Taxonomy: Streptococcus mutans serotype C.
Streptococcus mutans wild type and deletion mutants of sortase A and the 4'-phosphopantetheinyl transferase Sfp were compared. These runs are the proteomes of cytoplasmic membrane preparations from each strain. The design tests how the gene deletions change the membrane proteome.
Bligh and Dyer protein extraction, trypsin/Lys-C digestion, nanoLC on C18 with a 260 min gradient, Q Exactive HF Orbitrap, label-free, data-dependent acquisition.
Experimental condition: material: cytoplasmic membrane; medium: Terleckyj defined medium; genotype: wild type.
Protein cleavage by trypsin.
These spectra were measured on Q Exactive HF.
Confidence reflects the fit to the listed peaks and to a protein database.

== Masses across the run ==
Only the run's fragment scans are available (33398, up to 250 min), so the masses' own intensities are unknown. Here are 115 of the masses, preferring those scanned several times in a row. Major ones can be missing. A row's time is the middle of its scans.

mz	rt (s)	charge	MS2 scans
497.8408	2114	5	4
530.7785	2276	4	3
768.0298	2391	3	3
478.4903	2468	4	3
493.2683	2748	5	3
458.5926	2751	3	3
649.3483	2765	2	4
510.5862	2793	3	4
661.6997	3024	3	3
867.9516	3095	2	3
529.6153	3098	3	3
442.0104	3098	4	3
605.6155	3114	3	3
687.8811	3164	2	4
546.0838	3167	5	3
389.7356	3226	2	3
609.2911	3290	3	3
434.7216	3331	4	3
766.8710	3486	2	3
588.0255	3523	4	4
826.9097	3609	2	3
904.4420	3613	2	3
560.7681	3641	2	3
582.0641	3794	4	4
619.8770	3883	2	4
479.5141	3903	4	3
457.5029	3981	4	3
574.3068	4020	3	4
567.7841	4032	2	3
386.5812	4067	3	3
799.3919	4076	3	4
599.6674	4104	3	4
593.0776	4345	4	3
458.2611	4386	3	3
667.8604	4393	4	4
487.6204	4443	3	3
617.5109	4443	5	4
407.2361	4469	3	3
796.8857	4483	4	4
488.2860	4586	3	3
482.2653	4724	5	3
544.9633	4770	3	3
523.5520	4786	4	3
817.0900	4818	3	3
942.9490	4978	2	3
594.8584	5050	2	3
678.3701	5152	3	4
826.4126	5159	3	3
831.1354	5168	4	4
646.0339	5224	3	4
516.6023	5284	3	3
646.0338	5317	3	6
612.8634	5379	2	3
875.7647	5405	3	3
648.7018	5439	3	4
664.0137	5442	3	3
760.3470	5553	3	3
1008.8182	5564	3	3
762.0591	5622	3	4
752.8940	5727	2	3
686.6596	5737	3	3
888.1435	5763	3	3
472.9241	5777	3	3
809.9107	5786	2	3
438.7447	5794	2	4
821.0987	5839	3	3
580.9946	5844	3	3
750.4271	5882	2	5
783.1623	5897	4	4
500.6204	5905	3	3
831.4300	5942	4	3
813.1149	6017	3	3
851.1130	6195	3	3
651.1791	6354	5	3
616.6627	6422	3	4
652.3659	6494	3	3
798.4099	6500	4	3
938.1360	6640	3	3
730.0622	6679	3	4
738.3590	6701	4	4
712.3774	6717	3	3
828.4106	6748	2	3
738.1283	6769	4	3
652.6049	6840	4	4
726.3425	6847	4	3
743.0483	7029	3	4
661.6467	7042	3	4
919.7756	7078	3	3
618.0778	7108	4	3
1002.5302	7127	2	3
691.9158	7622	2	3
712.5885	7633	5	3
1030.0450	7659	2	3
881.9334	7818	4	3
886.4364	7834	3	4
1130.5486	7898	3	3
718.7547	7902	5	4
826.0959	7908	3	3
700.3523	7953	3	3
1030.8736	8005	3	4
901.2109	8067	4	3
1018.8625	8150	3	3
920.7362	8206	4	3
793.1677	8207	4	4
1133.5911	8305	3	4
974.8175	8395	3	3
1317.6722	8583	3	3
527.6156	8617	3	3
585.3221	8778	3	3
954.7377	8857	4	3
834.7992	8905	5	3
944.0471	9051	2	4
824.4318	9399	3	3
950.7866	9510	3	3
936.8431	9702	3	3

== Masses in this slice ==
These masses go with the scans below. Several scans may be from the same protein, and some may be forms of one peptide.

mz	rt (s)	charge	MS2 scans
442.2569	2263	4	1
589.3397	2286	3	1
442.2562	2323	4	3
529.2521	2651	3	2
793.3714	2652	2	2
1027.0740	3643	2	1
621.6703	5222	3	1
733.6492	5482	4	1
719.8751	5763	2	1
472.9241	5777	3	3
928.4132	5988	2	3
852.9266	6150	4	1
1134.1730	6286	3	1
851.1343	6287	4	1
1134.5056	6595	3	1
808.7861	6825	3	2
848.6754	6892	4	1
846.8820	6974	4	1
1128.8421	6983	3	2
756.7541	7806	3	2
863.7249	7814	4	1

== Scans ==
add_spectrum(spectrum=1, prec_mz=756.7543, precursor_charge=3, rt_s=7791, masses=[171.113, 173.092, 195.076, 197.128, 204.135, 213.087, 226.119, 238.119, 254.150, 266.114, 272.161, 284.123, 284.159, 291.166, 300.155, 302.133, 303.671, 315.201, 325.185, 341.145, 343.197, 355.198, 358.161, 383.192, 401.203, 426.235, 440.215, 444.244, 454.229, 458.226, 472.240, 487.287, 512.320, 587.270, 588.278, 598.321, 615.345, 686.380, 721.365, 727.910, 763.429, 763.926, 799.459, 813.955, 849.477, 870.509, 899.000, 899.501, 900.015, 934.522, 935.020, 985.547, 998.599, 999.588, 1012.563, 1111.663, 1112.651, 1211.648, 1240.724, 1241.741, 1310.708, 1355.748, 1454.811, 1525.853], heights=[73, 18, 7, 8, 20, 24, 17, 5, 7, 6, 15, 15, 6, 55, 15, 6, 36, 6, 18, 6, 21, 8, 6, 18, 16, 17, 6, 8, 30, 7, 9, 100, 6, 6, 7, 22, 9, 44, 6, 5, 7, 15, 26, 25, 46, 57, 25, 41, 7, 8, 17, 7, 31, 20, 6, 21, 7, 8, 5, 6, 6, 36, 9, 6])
ID: GIETAVATAVDELKAIAQPVSGK
Confidence in the match: 99%
Protein: Chaperonin GroEL (groEL, Q8CWW6)
Peak labels:
204.135 y2
291.166 y3
487.287 y5
615.345 y6
686.380 y7
799.459 y8
870.509 y9
998.599 y10
1240.724 y12
1355.748 y13
1454.811 y14
727.910 y14^2
1525.853 y15
763.429 y15^2
813.955 y16^2
849.477 y17^2
899.000 y18^2
934.522 y19^2
171.113 b2
300.155 b3
401.203 b4
472.240 b5
598.321 y6-17
383.192 b4-18
454.229 b5-18
272.161 a3
444.244 a5
173.092 internal-TA
197.128 internal-PV
226.119 internal-QP
284.123 internal-ETA-18
284.159 internal-PVS
302.133 internal-ETA
325.185 internal-QPV
343.197 internal-TAVA
358.161 internal-DEL
899.501 y18^2+i
935.020 y19^2+i

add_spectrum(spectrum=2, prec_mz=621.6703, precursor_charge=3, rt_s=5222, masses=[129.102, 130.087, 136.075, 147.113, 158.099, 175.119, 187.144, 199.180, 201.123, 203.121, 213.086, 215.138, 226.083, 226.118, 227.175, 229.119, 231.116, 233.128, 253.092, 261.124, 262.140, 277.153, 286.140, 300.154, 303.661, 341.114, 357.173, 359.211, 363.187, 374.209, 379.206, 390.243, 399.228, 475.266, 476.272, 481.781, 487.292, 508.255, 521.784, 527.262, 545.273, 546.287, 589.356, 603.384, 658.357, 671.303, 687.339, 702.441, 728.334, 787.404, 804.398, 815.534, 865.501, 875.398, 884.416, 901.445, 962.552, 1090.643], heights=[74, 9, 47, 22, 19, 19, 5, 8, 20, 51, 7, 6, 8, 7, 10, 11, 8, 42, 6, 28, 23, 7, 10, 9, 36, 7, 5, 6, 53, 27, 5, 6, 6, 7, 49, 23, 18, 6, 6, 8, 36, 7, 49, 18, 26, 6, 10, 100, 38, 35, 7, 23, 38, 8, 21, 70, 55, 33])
ID: KMVADLENPYLLITDK
Confidence in the match: 99%
Protein: Chaperonin GroEL (groEL, Q8CWW6)
Peak labels:
147.113 y1
262.140 y2
363.187 y3
476.272 y4
589.356 y5
702.441 y6
865.501 y7
962.552 y8
481.781 y8^2
359.211 b3
545.273 b5
658.357 b6
787.404 b7
901.445 b8
129.102 y1-18
130.087 y1-17
527.262 b5-18
884.416 b8-17
187.144 internal-IT-28
199.180 internal-LL-28
201.123 internal-DL-28
203.121 internal-MV-28
215.138 internal-IT
227.175 internal-LL
229.119 internal-DL
231.116 internal-MV
233.128 internal-PY-28
261.124 internal-PY
277.153 internal-YL
286.140 internal-VAD
300.154 internal-ADL
374.209 internal-PYL
487.292 internal-PYLL
136.075 imm. Y

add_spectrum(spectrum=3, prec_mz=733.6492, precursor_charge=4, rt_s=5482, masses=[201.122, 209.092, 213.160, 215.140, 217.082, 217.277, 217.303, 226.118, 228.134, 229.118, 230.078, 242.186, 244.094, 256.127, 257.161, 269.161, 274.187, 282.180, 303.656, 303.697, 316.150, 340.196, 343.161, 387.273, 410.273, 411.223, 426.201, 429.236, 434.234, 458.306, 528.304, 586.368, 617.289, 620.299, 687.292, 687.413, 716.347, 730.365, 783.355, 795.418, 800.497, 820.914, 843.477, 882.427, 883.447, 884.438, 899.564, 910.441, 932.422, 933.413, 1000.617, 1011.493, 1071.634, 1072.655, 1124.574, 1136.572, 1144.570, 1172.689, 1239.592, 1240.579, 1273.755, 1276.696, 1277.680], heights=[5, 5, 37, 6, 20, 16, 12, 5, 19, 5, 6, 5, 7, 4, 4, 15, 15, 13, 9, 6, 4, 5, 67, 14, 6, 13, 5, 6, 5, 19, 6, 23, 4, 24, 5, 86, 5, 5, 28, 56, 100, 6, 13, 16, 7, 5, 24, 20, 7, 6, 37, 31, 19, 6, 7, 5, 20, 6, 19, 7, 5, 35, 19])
ID: LVSEVASKTNDIAGDGTTTATVLTQAIVR
Confidence in the match: 99%
Protein: Chaperonin GroEL (groEL, Q8CWW6)
Peak labels:
274.187 y2
387.273 y3
458.306 y4
586.368 y5
687.413 y6
800.497 y7
899.564 y8
1000.617 y9
1071.634 y10
1172.689 y11
1273.755 y12
213.160 b2
429.236 b4
528.304 b5
1144.570 b11
257.161 y2-17
282.180 b3-18
411.223 b4-18
820.914 b17-18^2
201.122 internal-TV
215.140 internal-LT
217.082 internal-SE
229.118 internal-EV
230.078 internal-ND
244.094 internal-AGD
316.150 internal-VSE
343.161 internal-NDI

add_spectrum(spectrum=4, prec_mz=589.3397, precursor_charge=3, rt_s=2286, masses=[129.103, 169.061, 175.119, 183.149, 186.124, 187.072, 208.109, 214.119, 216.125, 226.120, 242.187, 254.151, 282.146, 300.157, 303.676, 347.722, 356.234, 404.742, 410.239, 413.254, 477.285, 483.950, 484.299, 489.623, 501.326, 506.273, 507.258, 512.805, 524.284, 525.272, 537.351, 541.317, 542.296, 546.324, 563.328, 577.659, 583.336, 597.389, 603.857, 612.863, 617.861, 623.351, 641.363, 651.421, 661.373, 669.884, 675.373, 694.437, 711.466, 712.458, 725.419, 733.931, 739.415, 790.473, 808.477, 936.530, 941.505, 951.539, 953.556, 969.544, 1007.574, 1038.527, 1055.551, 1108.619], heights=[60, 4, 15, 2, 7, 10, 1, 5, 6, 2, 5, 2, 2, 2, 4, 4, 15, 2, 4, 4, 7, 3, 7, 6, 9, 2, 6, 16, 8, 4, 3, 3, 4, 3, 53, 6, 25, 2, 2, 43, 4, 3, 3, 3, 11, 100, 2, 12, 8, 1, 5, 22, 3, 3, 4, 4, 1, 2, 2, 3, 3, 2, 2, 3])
ID: EGLKNVTAGANPIGIRR
Confidence in the match: 99%
Protein: Chaperonin GroEL (groEL, Q8CWW6)
Peak labels:
175.119 y1
501.326 y4
711.466 y6
356.234 y6^2
413.254 y7^2
953.556 y9
477.285 y9^2
512.805 y10^2
563.328 y11^2
612.863 y12^2
669.884 y13^2
733.931 y14^2
489.623 y14^3
790.473 y15^2
546.324 y16^3
187.072 b2
300.157 b3
542.296 b5
641.363 b6
941.505 b10
1055.551 b11
484.299 y4-17
597.389 y5-17
694.437 y6-17
347.722 y6-17^2
808.477 y7-17
404.742 y7-17^2
936.530 y9-17
1007.574 y10-17
1108.619 y11-17
603.857 y12-18^2
661.373 y13-17^2
725.419 y14-17^2
169.061 b2-18
282.146 b3-18
410.239 b4-18
524.284 b5-18
525.272 b5-17
623.351 b6-18
1038.527 b11-17
583.336 parent-18^3
186.124 internal-NV-28
214.119 internal-NV
242.187 internal-LK
537.351 internal-PIGIR

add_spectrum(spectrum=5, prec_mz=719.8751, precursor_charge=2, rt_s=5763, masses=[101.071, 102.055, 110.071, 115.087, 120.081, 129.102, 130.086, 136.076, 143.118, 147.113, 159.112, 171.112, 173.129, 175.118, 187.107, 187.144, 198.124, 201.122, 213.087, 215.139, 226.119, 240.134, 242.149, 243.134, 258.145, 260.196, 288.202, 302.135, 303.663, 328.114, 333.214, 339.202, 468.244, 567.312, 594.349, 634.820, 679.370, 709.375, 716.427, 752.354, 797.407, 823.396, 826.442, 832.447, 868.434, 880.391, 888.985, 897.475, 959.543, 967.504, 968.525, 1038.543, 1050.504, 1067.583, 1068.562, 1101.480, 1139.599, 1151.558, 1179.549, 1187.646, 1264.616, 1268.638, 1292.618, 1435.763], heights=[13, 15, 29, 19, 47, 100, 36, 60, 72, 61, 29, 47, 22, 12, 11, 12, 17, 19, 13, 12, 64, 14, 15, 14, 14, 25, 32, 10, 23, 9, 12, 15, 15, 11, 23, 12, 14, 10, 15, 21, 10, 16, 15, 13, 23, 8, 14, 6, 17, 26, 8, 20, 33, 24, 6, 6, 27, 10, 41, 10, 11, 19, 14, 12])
ID: GIETAVATAVDELK with a sodium ion in place of a proton (+21.982 Da) (unlocalised)
Confidence in the match: 90%
Protein: Chaperonin GroEL (groEL, Q8CWW6)
Peak labels:
147.113 y1
260.196 y2
797.407 y7
868.434 y8
967.504 y9
1038.543 y10
1139.599 y11
1268.638 y12
634.820 y12^2
171.112 b2
1050.504 b11
1179.549 b12
1292.618 b13
129.102 y1-18
130.086 y1-17
143.118 a2
1151.558 a12
242.149 internal-AVA
302.135 internal-ETA
102.055 imm. E

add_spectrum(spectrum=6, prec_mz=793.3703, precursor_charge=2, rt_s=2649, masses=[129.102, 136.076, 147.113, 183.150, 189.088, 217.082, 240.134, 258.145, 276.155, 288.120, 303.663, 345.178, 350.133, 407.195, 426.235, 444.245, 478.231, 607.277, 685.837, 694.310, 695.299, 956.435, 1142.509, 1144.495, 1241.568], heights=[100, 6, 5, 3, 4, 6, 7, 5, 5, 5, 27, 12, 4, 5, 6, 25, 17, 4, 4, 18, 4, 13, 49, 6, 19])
ID: SEKVGEYVSEAMEK
Confidence in the match: 90%
Protein: Chaperonin GroEL (groEL, Q8CWW6)
Peak labels:
147.113 y1
276.155 y2
407.195 y3
478.231 y4
607.277 y5
694.310 y6
956.435 y8
1142.509 y10
1241.568 y11
217.082 b2
345.178 b3
444.245 b4
129.102 y1-18
258.145 y2-18
426.235 b4-18
189.088 a2
288.120 internal-SEA
350.133 internal-GEY
136.076 imm. Y

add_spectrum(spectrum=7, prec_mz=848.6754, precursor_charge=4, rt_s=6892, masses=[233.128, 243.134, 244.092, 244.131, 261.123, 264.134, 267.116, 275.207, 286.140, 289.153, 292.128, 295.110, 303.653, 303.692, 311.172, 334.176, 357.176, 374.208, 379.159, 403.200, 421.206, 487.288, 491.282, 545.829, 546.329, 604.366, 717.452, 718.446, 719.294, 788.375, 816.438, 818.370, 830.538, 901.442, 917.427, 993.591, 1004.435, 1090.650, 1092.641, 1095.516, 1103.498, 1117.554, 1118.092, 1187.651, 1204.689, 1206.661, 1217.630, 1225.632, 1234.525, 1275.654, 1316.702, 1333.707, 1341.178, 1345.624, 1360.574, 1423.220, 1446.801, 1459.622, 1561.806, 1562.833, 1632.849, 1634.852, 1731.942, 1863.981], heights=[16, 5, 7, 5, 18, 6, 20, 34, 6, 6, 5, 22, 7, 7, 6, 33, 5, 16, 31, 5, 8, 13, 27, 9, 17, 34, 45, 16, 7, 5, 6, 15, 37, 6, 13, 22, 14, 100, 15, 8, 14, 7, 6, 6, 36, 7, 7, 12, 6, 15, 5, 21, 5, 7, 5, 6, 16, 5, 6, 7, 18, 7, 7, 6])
ID: GYLSQYMVTDNEKMVADLENPYLLITDKK
Confidence in the match: 90%
Protein: Chaperonin GroEL (groEL, Q8CWW6)
Peak labels:
275.207 y2
491.282 y4
604.366 y5
717.452 y6
830.538 y7
993.591 y8
1090.650 y9
545.829 y9^2
1204.689 y10
1446.801 y12
1731.942 y15
1225.632 y21^2
334.176 b3
421.206 b4
1187.651 y10-17
1316.702 y11-17
403.200 b4-18
233.128 internal-PY-28
243.134 internal-LE
244.092 internal-NE
244.131 internal-DK
261.123 internal-PY
264.134 internal-QY-28
267.116 internal-YM-28
286.140 internal-VAD
292.128 internal-QY
295.110 internal-YM
357.176 internal-LEN
374.208 internal-PYL
379.159 internal-SQY
487.288 internal-PYLL

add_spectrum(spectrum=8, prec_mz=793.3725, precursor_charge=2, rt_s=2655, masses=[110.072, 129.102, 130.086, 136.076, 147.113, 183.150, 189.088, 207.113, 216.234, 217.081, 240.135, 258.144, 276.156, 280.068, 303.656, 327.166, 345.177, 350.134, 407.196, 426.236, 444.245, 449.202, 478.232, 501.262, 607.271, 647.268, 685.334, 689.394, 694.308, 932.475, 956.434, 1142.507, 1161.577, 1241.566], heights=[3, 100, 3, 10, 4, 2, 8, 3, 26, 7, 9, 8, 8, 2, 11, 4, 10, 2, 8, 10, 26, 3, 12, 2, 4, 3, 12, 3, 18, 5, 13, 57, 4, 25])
The same precursor as scan 6 and at about the same time. The peaks in common include that scan's y2, y3, y4, y5, y6, y8, y10 and y11.
ID: SEKVGEYVSEAMEK
Confidence in the match: 99%
Protein: Chaperonin GroEL (groEL, Q8CWW6)
Peak labels:
147.113 y1
276.156 y2
407.196 y3
478.232 y4
607.271 y5
694.308 y6
956.434 y8
1142.507 y10
1241.566 y11
685.334 y12^2
217.081 b2
345.177 b3
444.245 b4
501.262 b5
129.102 y1-18
130.086 y1-17
258.144 y2-18
327.166 b3-18
426.236 b4-18
189.088 a2
350.134 internal-GEY
449.202 internal-VGEY
136.076 imm. Y

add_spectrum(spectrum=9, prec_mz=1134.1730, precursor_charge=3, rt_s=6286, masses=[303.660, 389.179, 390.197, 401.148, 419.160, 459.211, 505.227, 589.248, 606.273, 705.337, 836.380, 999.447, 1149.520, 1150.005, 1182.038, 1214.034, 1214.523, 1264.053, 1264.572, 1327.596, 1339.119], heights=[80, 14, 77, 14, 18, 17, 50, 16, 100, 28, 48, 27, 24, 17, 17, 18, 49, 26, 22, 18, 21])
ID: GMETELDVVEGM[+15.9949]QFDRGYLSQYMVTDNEK
Confidence in the match: 90%
Protein: Chaperonin GroEL (groEL, Q8CWW6)
Peak labels:
390.197 y3
505.227 y4
606.273 y5
705.337 y6
836.380 y7
999.447 y8
1214.523 y10
1149.520 y19^2
1214.034 y20^2
419.160 b4
589.248 y5-17
1182.038 y20-64^2
401.148 b4-18
459.211 internal-TELD

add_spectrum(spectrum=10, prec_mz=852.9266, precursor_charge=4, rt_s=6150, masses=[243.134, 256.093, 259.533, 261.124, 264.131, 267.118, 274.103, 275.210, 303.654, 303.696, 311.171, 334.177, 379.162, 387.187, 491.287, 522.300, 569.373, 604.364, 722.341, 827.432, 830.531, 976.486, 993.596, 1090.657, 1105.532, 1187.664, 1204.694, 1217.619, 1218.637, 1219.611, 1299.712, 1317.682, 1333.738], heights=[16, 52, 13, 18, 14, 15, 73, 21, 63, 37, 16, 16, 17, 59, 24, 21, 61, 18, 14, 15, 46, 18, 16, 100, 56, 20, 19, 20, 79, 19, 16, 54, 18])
ID: GYLSQYM[+15.9949]VTDNEKMVADLENPYLLITDKK isolated at M+1
Confidence in the match: 50%
Other contenders: GYLSQYMVTDNEKM[+15.9949]VADLENPYLLITDKK isolated at M+1 (confidence 35%)
Protein: Chaperonin GroEL (groEL, Q8CWW6)
Peak labels, assuming the first:
275.210 y2
491.287 y4
604.364 y5
830.531 y7
993.596 y8
1090.657 y9
1204.694 y10
1333.738 y11
334.177 b3
1187.664 y10-17
379.162 internal-SQY

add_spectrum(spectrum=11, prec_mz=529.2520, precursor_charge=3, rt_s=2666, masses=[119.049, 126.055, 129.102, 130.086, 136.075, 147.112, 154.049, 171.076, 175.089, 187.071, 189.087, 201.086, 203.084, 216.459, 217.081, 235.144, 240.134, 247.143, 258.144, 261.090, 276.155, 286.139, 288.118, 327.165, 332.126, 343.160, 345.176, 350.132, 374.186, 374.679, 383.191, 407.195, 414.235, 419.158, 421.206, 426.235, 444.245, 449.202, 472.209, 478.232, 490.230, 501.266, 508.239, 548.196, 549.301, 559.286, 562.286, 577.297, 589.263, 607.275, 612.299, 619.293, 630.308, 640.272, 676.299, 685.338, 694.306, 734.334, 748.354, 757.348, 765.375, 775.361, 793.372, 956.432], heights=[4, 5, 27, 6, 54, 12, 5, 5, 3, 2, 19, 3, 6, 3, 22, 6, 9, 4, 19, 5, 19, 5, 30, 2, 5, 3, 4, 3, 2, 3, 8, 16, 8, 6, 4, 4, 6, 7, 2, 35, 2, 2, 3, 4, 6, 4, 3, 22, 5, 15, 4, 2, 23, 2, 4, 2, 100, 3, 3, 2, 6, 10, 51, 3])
Same neutral mass as scan 8, at another charge and at about the same time. Shared peaks include that scan's y1, y2, y3, y4, y5, y6, y8 and y12^2.
ID: SEKVGEYVSEAMEK
Confidence in the match: 99%
Protein: Chaperonin GroEL (groEL, Q8CWW6)
Peak labels:
147.112 y1
276.155 y2
407.195 y3
478.232 y4
607.275 y5
694.306 y6
956.432 y8
685.338 y12^2
217.081 b2
345.176 b3
444.245 b4
501.266 b5
630.308 b6
793.372 b7
129.102 y1-18
130.086 y1-17
258.144 y2-18
589.263 y5-18
676.299 y6-18
327.165 b3-18
426.235 b4-18
612.299 b6-18
775.361 b7-18
189.087 a2
765.375 a7
175.089 internal-AM-28
187.071 internal-GE
201.086 internal-EA
203.084 internal-AM
261.090 internal-ME
286.139 internal-VGE
288.118 internal-SEA
332.126 internal-EAM
350.132 internal-GEY
414.235 internal-EKVG
419.158 internal-SEAM
449.202 internal-VGEY
136.075 imm. Y

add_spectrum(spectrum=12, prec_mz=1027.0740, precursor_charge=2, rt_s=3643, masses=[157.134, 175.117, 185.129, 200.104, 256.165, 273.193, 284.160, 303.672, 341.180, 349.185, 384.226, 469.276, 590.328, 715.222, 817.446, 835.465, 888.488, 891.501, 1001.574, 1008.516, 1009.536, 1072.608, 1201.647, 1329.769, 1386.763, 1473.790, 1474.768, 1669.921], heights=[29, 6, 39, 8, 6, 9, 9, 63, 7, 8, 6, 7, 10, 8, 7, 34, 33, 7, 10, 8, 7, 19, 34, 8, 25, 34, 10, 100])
ID: AIAQPVSGKEAIAQVAAVSSR
Confidence in the match: 99%
Protein: Chaperonin GroEL (groEL, Q8CWW6)
Peak labels:
175.117 y1
349.185 y3
590.328 y6
817.446 y8
888.488 y9
1001.574 y10
1072.608 y11
1201.647 y12
1329.769 y13
1386.763 y14
1473.790 y15
1669.921 y17
835.465 y17^2
185.129 b2
256.165 b3
384.226 b4
157.134 a2
200.104 internal-AQ
284.160 internal-PVS
341.180 internal-PVSG
469.276 internal-PVSGK

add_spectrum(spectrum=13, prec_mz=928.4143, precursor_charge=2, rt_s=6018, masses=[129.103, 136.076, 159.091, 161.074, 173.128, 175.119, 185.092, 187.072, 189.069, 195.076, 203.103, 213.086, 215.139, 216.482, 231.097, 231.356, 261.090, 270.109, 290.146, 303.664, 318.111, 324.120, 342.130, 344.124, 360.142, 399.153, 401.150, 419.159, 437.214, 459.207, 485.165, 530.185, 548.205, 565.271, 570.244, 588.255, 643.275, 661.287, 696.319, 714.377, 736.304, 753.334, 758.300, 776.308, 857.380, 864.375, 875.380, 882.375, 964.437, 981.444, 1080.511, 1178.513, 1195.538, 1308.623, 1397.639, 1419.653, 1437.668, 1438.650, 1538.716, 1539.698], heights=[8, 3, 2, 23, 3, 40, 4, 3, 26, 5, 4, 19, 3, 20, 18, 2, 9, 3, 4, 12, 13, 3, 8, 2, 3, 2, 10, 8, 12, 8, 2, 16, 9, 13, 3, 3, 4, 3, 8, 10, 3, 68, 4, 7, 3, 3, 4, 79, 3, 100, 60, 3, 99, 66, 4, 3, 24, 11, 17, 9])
ID: GMETELDVVEGMQFDR
Confidence in the match: 99%
Protein: Chaperonin GroEL (groEL, Q8CWW6)
Peak labels:
175.119 y1
290.146 y2
437.214 y3
565.271 y4
696.319 y5
753.334 y6
882.375 y7
981.444 y8
1080.511 y9
1195.538 y10
1308.623 y11
1437.668 y12
1538.716 y13
189.069 b2
318.111 b3
419.159 b4
548.205 b5
661.287 b6
776.308 b7
875.380 b8
736.304 y6-17
1178.513 y10-17
1419.653 y12-18
401.150 b4-18
643.275 b6-18
758.300 b7-18
161.074 a2
187.072 internal-EG
203.103 internal-ET-28
213.086 internal-ET-18
231.097 internal-ET
261.090 internal-ME
342.130 internal-ETE-18
360.142 internal-ETE
459.207 internal-TELD

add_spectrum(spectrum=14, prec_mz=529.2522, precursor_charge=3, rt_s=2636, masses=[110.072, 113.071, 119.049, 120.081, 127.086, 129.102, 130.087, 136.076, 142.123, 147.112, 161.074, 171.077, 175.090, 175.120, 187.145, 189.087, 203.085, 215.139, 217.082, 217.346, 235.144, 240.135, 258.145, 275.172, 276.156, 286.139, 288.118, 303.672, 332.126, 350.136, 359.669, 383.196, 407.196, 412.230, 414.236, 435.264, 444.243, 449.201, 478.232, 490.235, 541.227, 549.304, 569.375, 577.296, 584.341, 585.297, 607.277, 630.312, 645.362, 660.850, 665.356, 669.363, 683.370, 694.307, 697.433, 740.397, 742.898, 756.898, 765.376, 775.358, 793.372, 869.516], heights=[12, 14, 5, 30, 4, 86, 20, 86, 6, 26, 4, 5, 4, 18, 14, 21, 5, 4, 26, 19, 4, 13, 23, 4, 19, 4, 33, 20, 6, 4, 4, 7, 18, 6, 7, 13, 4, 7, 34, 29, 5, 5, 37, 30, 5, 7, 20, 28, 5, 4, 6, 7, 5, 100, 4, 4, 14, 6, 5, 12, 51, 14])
Same precursor as scan 11. Recurring here: scan 11's b6, b7, y1, y2, y3, y4, y5 and y6.
ID: SEKVGEYVSEAMEK
Confidence in the match: 99%
Protein: Chaperonin GroEL (groEL, Q8CWW6)
Peak labels:
147.112 y1
276.156 y2
407.196 y3
478.232 y4
607.277 y5
694.307 y6
217.082 b2
444.243 b4
630.312 b6
793.372 b7
490.235 b9^2
129.102 y1-18
130.087 y1-17
258.145 y2-18
775.358 b7-18
189.087 a2
765.376 a7
175.090 internal-AM-28
203.085 internal-AM
286.139 internal-VGE
288.118 internal-SEA
332.126 internal-EAM
350.136 internal-GEY
414.236 internal-EKVG
449.201 internal-VGEY
136.076 imm. Y

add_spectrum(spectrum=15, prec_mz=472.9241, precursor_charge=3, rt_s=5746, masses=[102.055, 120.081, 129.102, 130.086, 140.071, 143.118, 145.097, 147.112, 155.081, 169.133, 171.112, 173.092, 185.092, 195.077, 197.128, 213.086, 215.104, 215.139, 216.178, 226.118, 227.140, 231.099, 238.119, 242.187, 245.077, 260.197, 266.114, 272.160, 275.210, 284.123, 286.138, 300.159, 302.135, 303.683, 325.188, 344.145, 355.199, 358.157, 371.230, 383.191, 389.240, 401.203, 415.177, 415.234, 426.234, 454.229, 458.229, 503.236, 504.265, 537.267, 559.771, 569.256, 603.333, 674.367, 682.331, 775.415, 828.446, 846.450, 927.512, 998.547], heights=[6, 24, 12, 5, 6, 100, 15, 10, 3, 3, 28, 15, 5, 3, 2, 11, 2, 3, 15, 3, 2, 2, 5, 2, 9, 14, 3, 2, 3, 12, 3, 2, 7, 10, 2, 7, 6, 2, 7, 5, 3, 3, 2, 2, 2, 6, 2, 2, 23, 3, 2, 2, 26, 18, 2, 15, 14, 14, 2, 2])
Compared with scan 5, this peptide measures about 21.99 Da lighter. Recurring here: that scan's b2, y1 and y2. Shifted by that mass: scan 5's y7 to 775.415, y8 to 846.450.
ID: GIETAVATAVDELK
Confidence in the match: 99%
Protein: Chaperonin GroEL (groEL, Q8CWW6)
Peak labels:
147.112 y1
260.197 y2
389.240 y3
504.265 y4
603.333 y5
674.367 y6
775.415 y7
846.450 y8
171.112 b2
300.159 b3
401.203 b4
129.102 y1-18
130.086 y1-17
242.187 y2-18
371.230 y3-18
828.446 y8-18
927.512 y9-18
998.547 y10-18
383.191 b4-18
454.229 b5-18
143.118 a2
272.160 a3
145.097 internal-TA-28
155.081 internal-TA-18
173.092 internal-TA
213.086 internal-ET-18
215.104 internal-VD
231.099 internal-ET
245.077 internal-DE
284.123 internal-ETA-18
286.138 internal-AVD
302.135 internal-ETA
344.145 internal-VDE
102.055 imm. E

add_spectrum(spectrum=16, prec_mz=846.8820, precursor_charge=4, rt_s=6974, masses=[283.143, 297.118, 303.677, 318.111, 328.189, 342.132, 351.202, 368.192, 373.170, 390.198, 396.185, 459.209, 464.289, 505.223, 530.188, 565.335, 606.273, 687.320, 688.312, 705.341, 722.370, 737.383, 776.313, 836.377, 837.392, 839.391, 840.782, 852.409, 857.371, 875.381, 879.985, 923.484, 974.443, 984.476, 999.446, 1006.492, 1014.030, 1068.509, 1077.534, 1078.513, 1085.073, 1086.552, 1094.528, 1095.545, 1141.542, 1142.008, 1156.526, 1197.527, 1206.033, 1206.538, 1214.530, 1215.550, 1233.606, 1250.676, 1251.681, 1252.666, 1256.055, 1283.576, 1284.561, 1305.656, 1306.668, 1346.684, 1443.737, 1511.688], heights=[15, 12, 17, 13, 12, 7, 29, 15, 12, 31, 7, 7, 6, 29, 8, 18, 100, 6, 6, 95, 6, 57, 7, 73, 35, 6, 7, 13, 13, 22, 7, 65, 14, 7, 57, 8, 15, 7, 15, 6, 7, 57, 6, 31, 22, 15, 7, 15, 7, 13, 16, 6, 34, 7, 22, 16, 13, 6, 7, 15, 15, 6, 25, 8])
Relative to scan 9, this peptide measures about 16.00 Da lighter. The peaks in common include scan 9's y3, y4, y5, y6, y7, y8 and y10. Moved by the same mass, divided by the ion's charge: scan 9's y20^2 to 1206.033.
ID: GMETELDVVEGMQFDRGYLSQYMVTDNEK
Confidence in the match: 90%
Protein: Chaperonin GroEL (groEL, Q8CWW6)
Peak labels:
390.198 y3
505.223 y4
606.273 y5
705.341 y6
836.377 y7
999.446 y8
1214.530 y10
852.409 y14^2
1206.033 y20^2
837.392 y21^3
318.111 b3
776.313 b7
875.381 b8
974.443 b9
373.170 y3-17
687.320 y6-18
688.312 y6-17
530.188 b5-18
857.371 b8-18
328.189 internal-LDV
459.209 internal-TELD
1206.538 y20^2+i

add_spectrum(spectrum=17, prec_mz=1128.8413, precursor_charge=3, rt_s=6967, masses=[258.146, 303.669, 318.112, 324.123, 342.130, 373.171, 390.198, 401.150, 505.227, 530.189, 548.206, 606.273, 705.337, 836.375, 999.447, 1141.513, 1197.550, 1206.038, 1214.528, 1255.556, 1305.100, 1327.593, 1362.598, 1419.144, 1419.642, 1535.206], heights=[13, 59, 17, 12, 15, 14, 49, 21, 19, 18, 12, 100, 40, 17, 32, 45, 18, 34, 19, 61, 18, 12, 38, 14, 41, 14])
The same neutral mass as scan 16, in a different charge state and at about the same time. The peaks in common include scan 16's y3, y4, y5, y6, y7, y8, y10 and y20^2.
ID: GMETELDVVEGMQFDRGYLSQYMVTDNEK
Confidence in the match: 99%
Protein: Chaperonin GroEL (groEL, Q8CWW6)
Peak labels:
390.198 y3
505.227 y4
606.273 y5
705.337 y6
836.375 y7
999.447 y8
1214.528 y10
1141.513 y19^2
1206.038 y20^2
1255.556 y21^2
1305.100 y22^2
1362.598 y23^2
1419.144 y24^2
318.112 b3
548.206 b5
258.146 y2-18
373.171 y3-17
401.150 b4-18
530.189 b5-18
1419.642 y24^2+i

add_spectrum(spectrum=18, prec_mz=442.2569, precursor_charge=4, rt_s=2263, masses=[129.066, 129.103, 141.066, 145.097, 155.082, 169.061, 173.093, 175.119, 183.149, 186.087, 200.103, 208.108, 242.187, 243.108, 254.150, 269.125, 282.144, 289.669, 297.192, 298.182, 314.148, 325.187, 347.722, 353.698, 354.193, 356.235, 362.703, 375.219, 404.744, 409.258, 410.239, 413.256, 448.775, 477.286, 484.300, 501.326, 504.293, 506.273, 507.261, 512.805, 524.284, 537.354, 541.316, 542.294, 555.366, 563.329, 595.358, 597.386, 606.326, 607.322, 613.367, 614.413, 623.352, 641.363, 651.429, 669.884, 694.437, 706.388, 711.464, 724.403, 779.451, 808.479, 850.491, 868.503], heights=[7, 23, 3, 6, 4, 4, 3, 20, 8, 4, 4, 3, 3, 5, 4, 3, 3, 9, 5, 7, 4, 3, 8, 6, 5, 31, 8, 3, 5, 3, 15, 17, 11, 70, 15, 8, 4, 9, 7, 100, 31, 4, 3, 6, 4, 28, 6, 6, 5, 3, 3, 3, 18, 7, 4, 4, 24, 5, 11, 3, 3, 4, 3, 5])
Same neutral mass as scan 4, in a different charge state and at about the same time. Shared peaks include scan 4's y4, y6, y6^2, y7^2, y9^2, y10^2, y11^2 and y13^2.
ID: EGLKNVTAGANPIGIRR
Confidence in the match: 99%
Protein: Chaperonin GroEL (groEL, Q8CWW6)
Peak labels:
175.119 y1
501.326 y4
614.413 y5
711.464 y6
356.235 y6^2
413.256 y7^2
448.775 y8^2
477.286 y9^2
512.805 y10^2
563.329 y11^2
669.884 y13^2
542.294 b5
641.363 b6
484.300 y4-17
597.386 y5-17
694.437 y6-17
347.722 y6-17^2
808.479 y7-17
404.744 y7-17^2
504.293 y10-17^2
169.061 b2-18
282.144 b3-18
410.239 b4-18
524.284 b5-18
623.352 b6-18
724.403 b7-18
362.703 b7-18^2
613.367 a6
129.066 internal-AG
145.097 internal-TA-28
155.082 internal-TA-18
173.093 internal-TA
186.087 internal-AN
200.103 internal-AGA
242.187 internal-LK
243.108 internal-GAN
314.148 internal-AGAN
325.187 internal-NPI
537.354 internal-PIGIR

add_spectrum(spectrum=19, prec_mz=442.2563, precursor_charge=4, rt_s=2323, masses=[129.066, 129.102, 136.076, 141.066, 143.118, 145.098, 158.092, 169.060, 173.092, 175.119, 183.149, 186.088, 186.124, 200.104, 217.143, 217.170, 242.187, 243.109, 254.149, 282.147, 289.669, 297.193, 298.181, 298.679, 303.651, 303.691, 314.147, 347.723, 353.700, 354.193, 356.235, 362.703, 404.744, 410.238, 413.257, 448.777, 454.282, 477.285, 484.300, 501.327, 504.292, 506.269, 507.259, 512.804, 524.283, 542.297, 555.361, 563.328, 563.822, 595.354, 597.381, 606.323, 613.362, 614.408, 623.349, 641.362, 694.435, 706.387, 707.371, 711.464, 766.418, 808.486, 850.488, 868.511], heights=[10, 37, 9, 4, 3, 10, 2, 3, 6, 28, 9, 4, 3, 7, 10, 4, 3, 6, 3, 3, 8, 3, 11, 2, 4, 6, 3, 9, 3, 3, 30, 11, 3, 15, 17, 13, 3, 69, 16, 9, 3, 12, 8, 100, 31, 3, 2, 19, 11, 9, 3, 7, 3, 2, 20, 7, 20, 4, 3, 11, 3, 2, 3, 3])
The same neutral mass as scan 4, at another charge. Shared peaks include that scan's y1, y4, y6, y6^2, y7^2, y9^2, y10^2 and y11^2.
ID: EGLKNVTAGANPIGIRR
Confidence in the match: 99%
Protein: Chaperonin GroEL (groEL, Q8CWW6)
Peak labels:
175.119 y1
501.327 y4
614.408 y5
711.464 y6
356.235 y6^2
413.257 y7^2
448.777 y8^2
477.285 y9^2
512.804 y10^2
563.328 y11^2
542.297 b5
641.362 b6
158.092 y1-17
484.300 y4-17
597.381 y5-17
694.435 y6-17
347.723 y6-17^2
808.486 y7-17
404.744 y7-17^2
504.292 y10-17^2
169.060 b2-18
282.147 b3-18
410.238 b4-18
524.283 b5-18
623.349 b6-18
362.703 b7-18^2
129.066 internal-AG
145.098 internal-TA-28
173.092 internal-TA
186.088 internal-AN
200.104 internal-AGA
242.187 internal-LK
243.109 internal-GAN
314.147 internal-AGAN

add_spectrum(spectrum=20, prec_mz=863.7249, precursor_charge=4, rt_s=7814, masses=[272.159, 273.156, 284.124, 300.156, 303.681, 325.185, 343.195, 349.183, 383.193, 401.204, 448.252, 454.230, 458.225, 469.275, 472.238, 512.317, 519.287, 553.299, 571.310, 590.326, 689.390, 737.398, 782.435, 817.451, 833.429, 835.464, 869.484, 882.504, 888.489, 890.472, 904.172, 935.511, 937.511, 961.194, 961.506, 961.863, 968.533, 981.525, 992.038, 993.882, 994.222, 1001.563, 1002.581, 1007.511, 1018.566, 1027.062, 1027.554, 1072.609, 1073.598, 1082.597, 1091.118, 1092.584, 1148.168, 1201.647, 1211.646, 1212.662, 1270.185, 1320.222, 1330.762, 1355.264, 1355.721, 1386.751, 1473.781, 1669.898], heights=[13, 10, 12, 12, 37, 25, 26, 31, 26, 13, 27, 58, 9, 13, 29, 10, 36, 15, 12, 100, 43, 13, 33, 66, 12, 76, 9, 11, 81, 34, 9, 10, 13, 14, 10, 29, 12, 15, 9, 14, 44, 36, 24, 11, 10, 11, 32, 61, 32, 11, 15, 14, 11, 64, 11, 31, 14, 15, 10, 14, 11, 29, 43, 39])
ID: GIETAVATAVDELKAIAQPVSGKEAIAQVAAVSSR isolated at M+1
Confidence in the match: 55%
Other contenders: GIETAVATAVDELKAIAQ[+0.9840]PVSGKEAIAQVAAVSSR (confidence 30%)
Protein: Chaperonin GroEL (groEL, Q8CWW6)
Peak labels, assuming the first:
349.183 y3
448.252 y4
519.287 y5
590.326 y6
689.390 y7
817.451 y8
888.489 y9
1001.563 y10
1072.609 y11
1201.647 y12
1386.751 y14
1473.781 y15
737.398 y15^2
1669.898 y17
835.464 y17^2
1027.062 y21^2
1091.118 y22^2
993.882 y30^3
300.156 b3
401.204 b4
472.238 b5
571.310 b6
890.472 y18-18^2
1018.566 y21-17^2
1082.597 y22-17^2
383.193 b4-18
454.230 b5-18
553.299 b6-18
272.159 a3
273.156 internal-SGK
325.185 internal-QPV
343.195 internal-TAVA
469.275 internal-PVSGK
994.222 y30^3+i

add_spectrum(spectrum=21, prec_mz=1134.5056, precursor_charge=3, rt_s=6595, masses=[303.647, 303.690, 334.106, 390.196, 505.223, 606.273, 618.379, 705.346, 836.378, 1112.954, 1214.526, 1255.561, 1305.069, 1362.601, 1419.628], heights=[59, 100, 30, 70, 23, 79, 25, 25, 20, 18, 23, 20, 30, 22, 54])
ID: GM[+15.9949]ETELDVVEGMQFDRGYLSQYMVTDNEK isolated at M+1
Confidence in the match: 90%
Protein: Chaperonin GroEL (groEL, Q8CWW6)
Peak labels:
390.196 y3
505.223 y4
606.273 y5
705.346 y6
836.378 y7
1214.526 y10
1255.561 y21^2
1362.601 y23^2
334.106 b3

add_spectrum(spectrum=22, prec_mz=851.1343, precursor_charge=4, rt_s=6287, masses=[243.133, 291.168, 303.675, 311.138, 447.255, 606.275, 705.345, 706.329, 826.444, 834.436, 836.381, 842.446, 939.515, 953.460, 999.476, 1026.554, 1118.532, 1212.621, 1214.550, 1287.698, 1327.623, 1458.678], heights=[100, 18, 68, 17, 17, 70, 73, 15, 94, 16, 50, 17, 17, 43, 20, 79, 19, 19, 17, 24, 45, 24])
ID: GMETELDVVEGM[+15.9949]QFDRGYLSQYMVTDNEK isolated at M+1
Confidence in the match: 30%
Other contenders: GM[+15.9949]ETELDVVEGMQFDRGYLSQYMVTDNEK isolated at M+1 (confidence 25%)
Protein: Chaperonin GroEL (groEL, Q8CWW6), if the peptide is right
Peak labels, assuming the first:
606.275 y5
705.345 y6
836.381 y7
1214.550 y10
1327.623 y11

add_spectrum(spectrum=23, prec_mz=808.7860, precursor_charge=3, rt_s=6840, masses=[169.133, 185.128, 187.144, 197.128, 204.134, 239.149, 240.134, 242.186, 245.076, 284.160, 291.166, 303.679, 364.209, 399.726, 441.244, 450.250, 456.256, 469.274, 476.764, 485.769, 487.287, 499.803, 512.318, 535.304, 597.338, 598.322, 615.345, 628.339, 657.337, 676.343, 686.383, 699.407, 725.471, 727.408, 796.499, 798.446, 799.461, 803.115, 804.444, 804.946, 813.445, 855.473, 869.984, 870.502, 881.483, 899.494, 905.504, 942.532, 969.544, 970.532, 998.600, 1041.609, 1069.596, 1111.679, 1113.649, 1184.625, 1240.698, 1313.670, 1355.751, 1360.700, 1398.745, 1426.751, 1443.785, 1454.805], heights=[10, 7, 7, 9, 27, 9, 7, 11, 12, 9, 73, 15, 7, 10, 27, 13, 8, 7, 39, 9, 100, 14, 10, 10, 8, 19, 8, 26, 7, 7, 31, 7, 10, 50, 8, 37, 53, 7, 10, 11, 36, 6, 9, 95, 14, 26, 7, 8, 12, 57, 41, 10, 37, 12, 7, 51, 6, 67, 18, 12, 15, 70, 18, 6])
Compared with scan 1, the neutral mass is about 156.10 Da heavier. Recurring here: scan 1's y3, y5, y6, y7, y8, y9, y10 and y13. Moved by the same mass: that scan's b3 to 456.256 (b4 here), b5 to 628.339 (b6 here).
ID: RGIETAVATAVDELKAIAQPVSGK
Confidence in the match: 99%
Protein: Chaperonin GroEL (groEL, Q8CWW6)
Peak labels:
204.134 y2
291.166 y3
487.287 y5
615.345 y6
686.383 y7
799.461 y8
870.502 y9
998.600 y10
499.803 y10^2
1111.679 y11
1355.751 y13
456.256 b4
628.339 b6
727.408 b7
364.209 b7^2
798.446 b8
399.726 b8^2
899.494 b9
450.250 b9^2
970.532 b10
485.769 b10^2
1069.596 b11
535.304 b11^2
1184.625 b12
1313.670 b13
657.337 b13^2
1426.751 b14
813.445 b16^2
869.984 b17^2
905.504 b18^2
969.544 b19^2
469.274 y5-18
597.338 y6-18
598.322 y6-17
881.483 b9-18
441.244 b9-18^2
476.764 b10-18^2
804.444 b16-18^2
942.532 a10
1041.609 a11
803.115 parent-17^3
169.133 internal-PV-28
185.128 internal-AI
197.128 internal-PV
242.186 internal-LK
245.076 internal-DE
284.160 internal-PVS
804.946 b16-18^2+i

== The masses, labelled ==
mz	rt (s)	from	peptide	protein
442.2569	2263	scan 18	EGLKNVTAGANPIGIRR	groEL
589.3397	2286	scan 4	EGLKNVTAGANPIGIRR	groEL
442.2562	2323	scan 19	EGLKNVTAGANPIGIRR	groEL
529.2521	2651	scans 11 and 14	SEKVGEYVSEAMEK	groEL
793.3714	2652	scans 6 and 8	SEKVGEYVSEAMEK	groEL
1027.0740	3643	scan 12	AIAQPVSGKEAIAQVAAVSSR	groEL
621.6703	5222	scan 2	KMVADLENPYLLITDK	groEL
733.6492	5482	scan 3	LVSEVASKTNDIAGDGTTTATVLTQAIVR	groEL
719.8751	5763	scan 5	GIETAVATAVDELK plus a sodium ion in place of a proton (+21.982 Da), site not determined	groEL
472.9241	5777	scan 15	GIETAVATAVDELK	groEL
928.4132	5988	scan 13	GMETELDVVEGMQFDR	groEL
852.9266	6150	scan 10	GYLSQYM[+15.9949]VTDNEKMVADLENPYLLITDKK isolated at M+1 (site uncertain)	groEL
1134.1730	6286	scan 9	GMETELDVVEGM[+15.9949]QFDRGYLSQYMVTDNEK	groEL
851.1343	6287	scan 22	GMETELDVVEGM[+15.9949]QFDRGYLSQYMVTDNEK isolated at M+1 (only a guess)	groEL, if the peptide is right
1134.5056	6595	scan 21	GM[+15.9949]ETELDVVEGMQFDRGYLSQYMVTDNEK isolated at M+1	groEL
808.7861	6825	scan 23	RGIETAVATAVDELKAIAQPVSGK	groEL
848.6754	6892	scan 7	GYLSQYMVTDNEKMVADLENPYLLITDKK	groEL
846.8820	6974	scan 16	GMETELDVVEGMQFDRGYLSQYMVTDNEK	groEL
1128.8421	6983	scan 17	GMETELDVVEGMQFDRGYLSQYMVTDNEK	groEL
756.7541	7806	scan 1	GIETAVATAVDELKAIAQPVSGK	groEL
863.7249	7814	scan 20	GIETAVATAVDELKAIAQPVSGKEAIAQVAAVSSR isolated at M+1 (uncertain)	groEL

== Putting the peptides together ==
- Scans 1, 2, 3, 4, 5, 6, 7, 8, 9, 10, 11, 12, 13, 14, 15, 16, 17, 18, 19, 20, 21 and 23: 12 peptides of Chaperonin GroEL (groEL, Q8CWW6). These scans cover residues 72-166 and 180-224 of its 542 residues. Scan 22 may belong here too.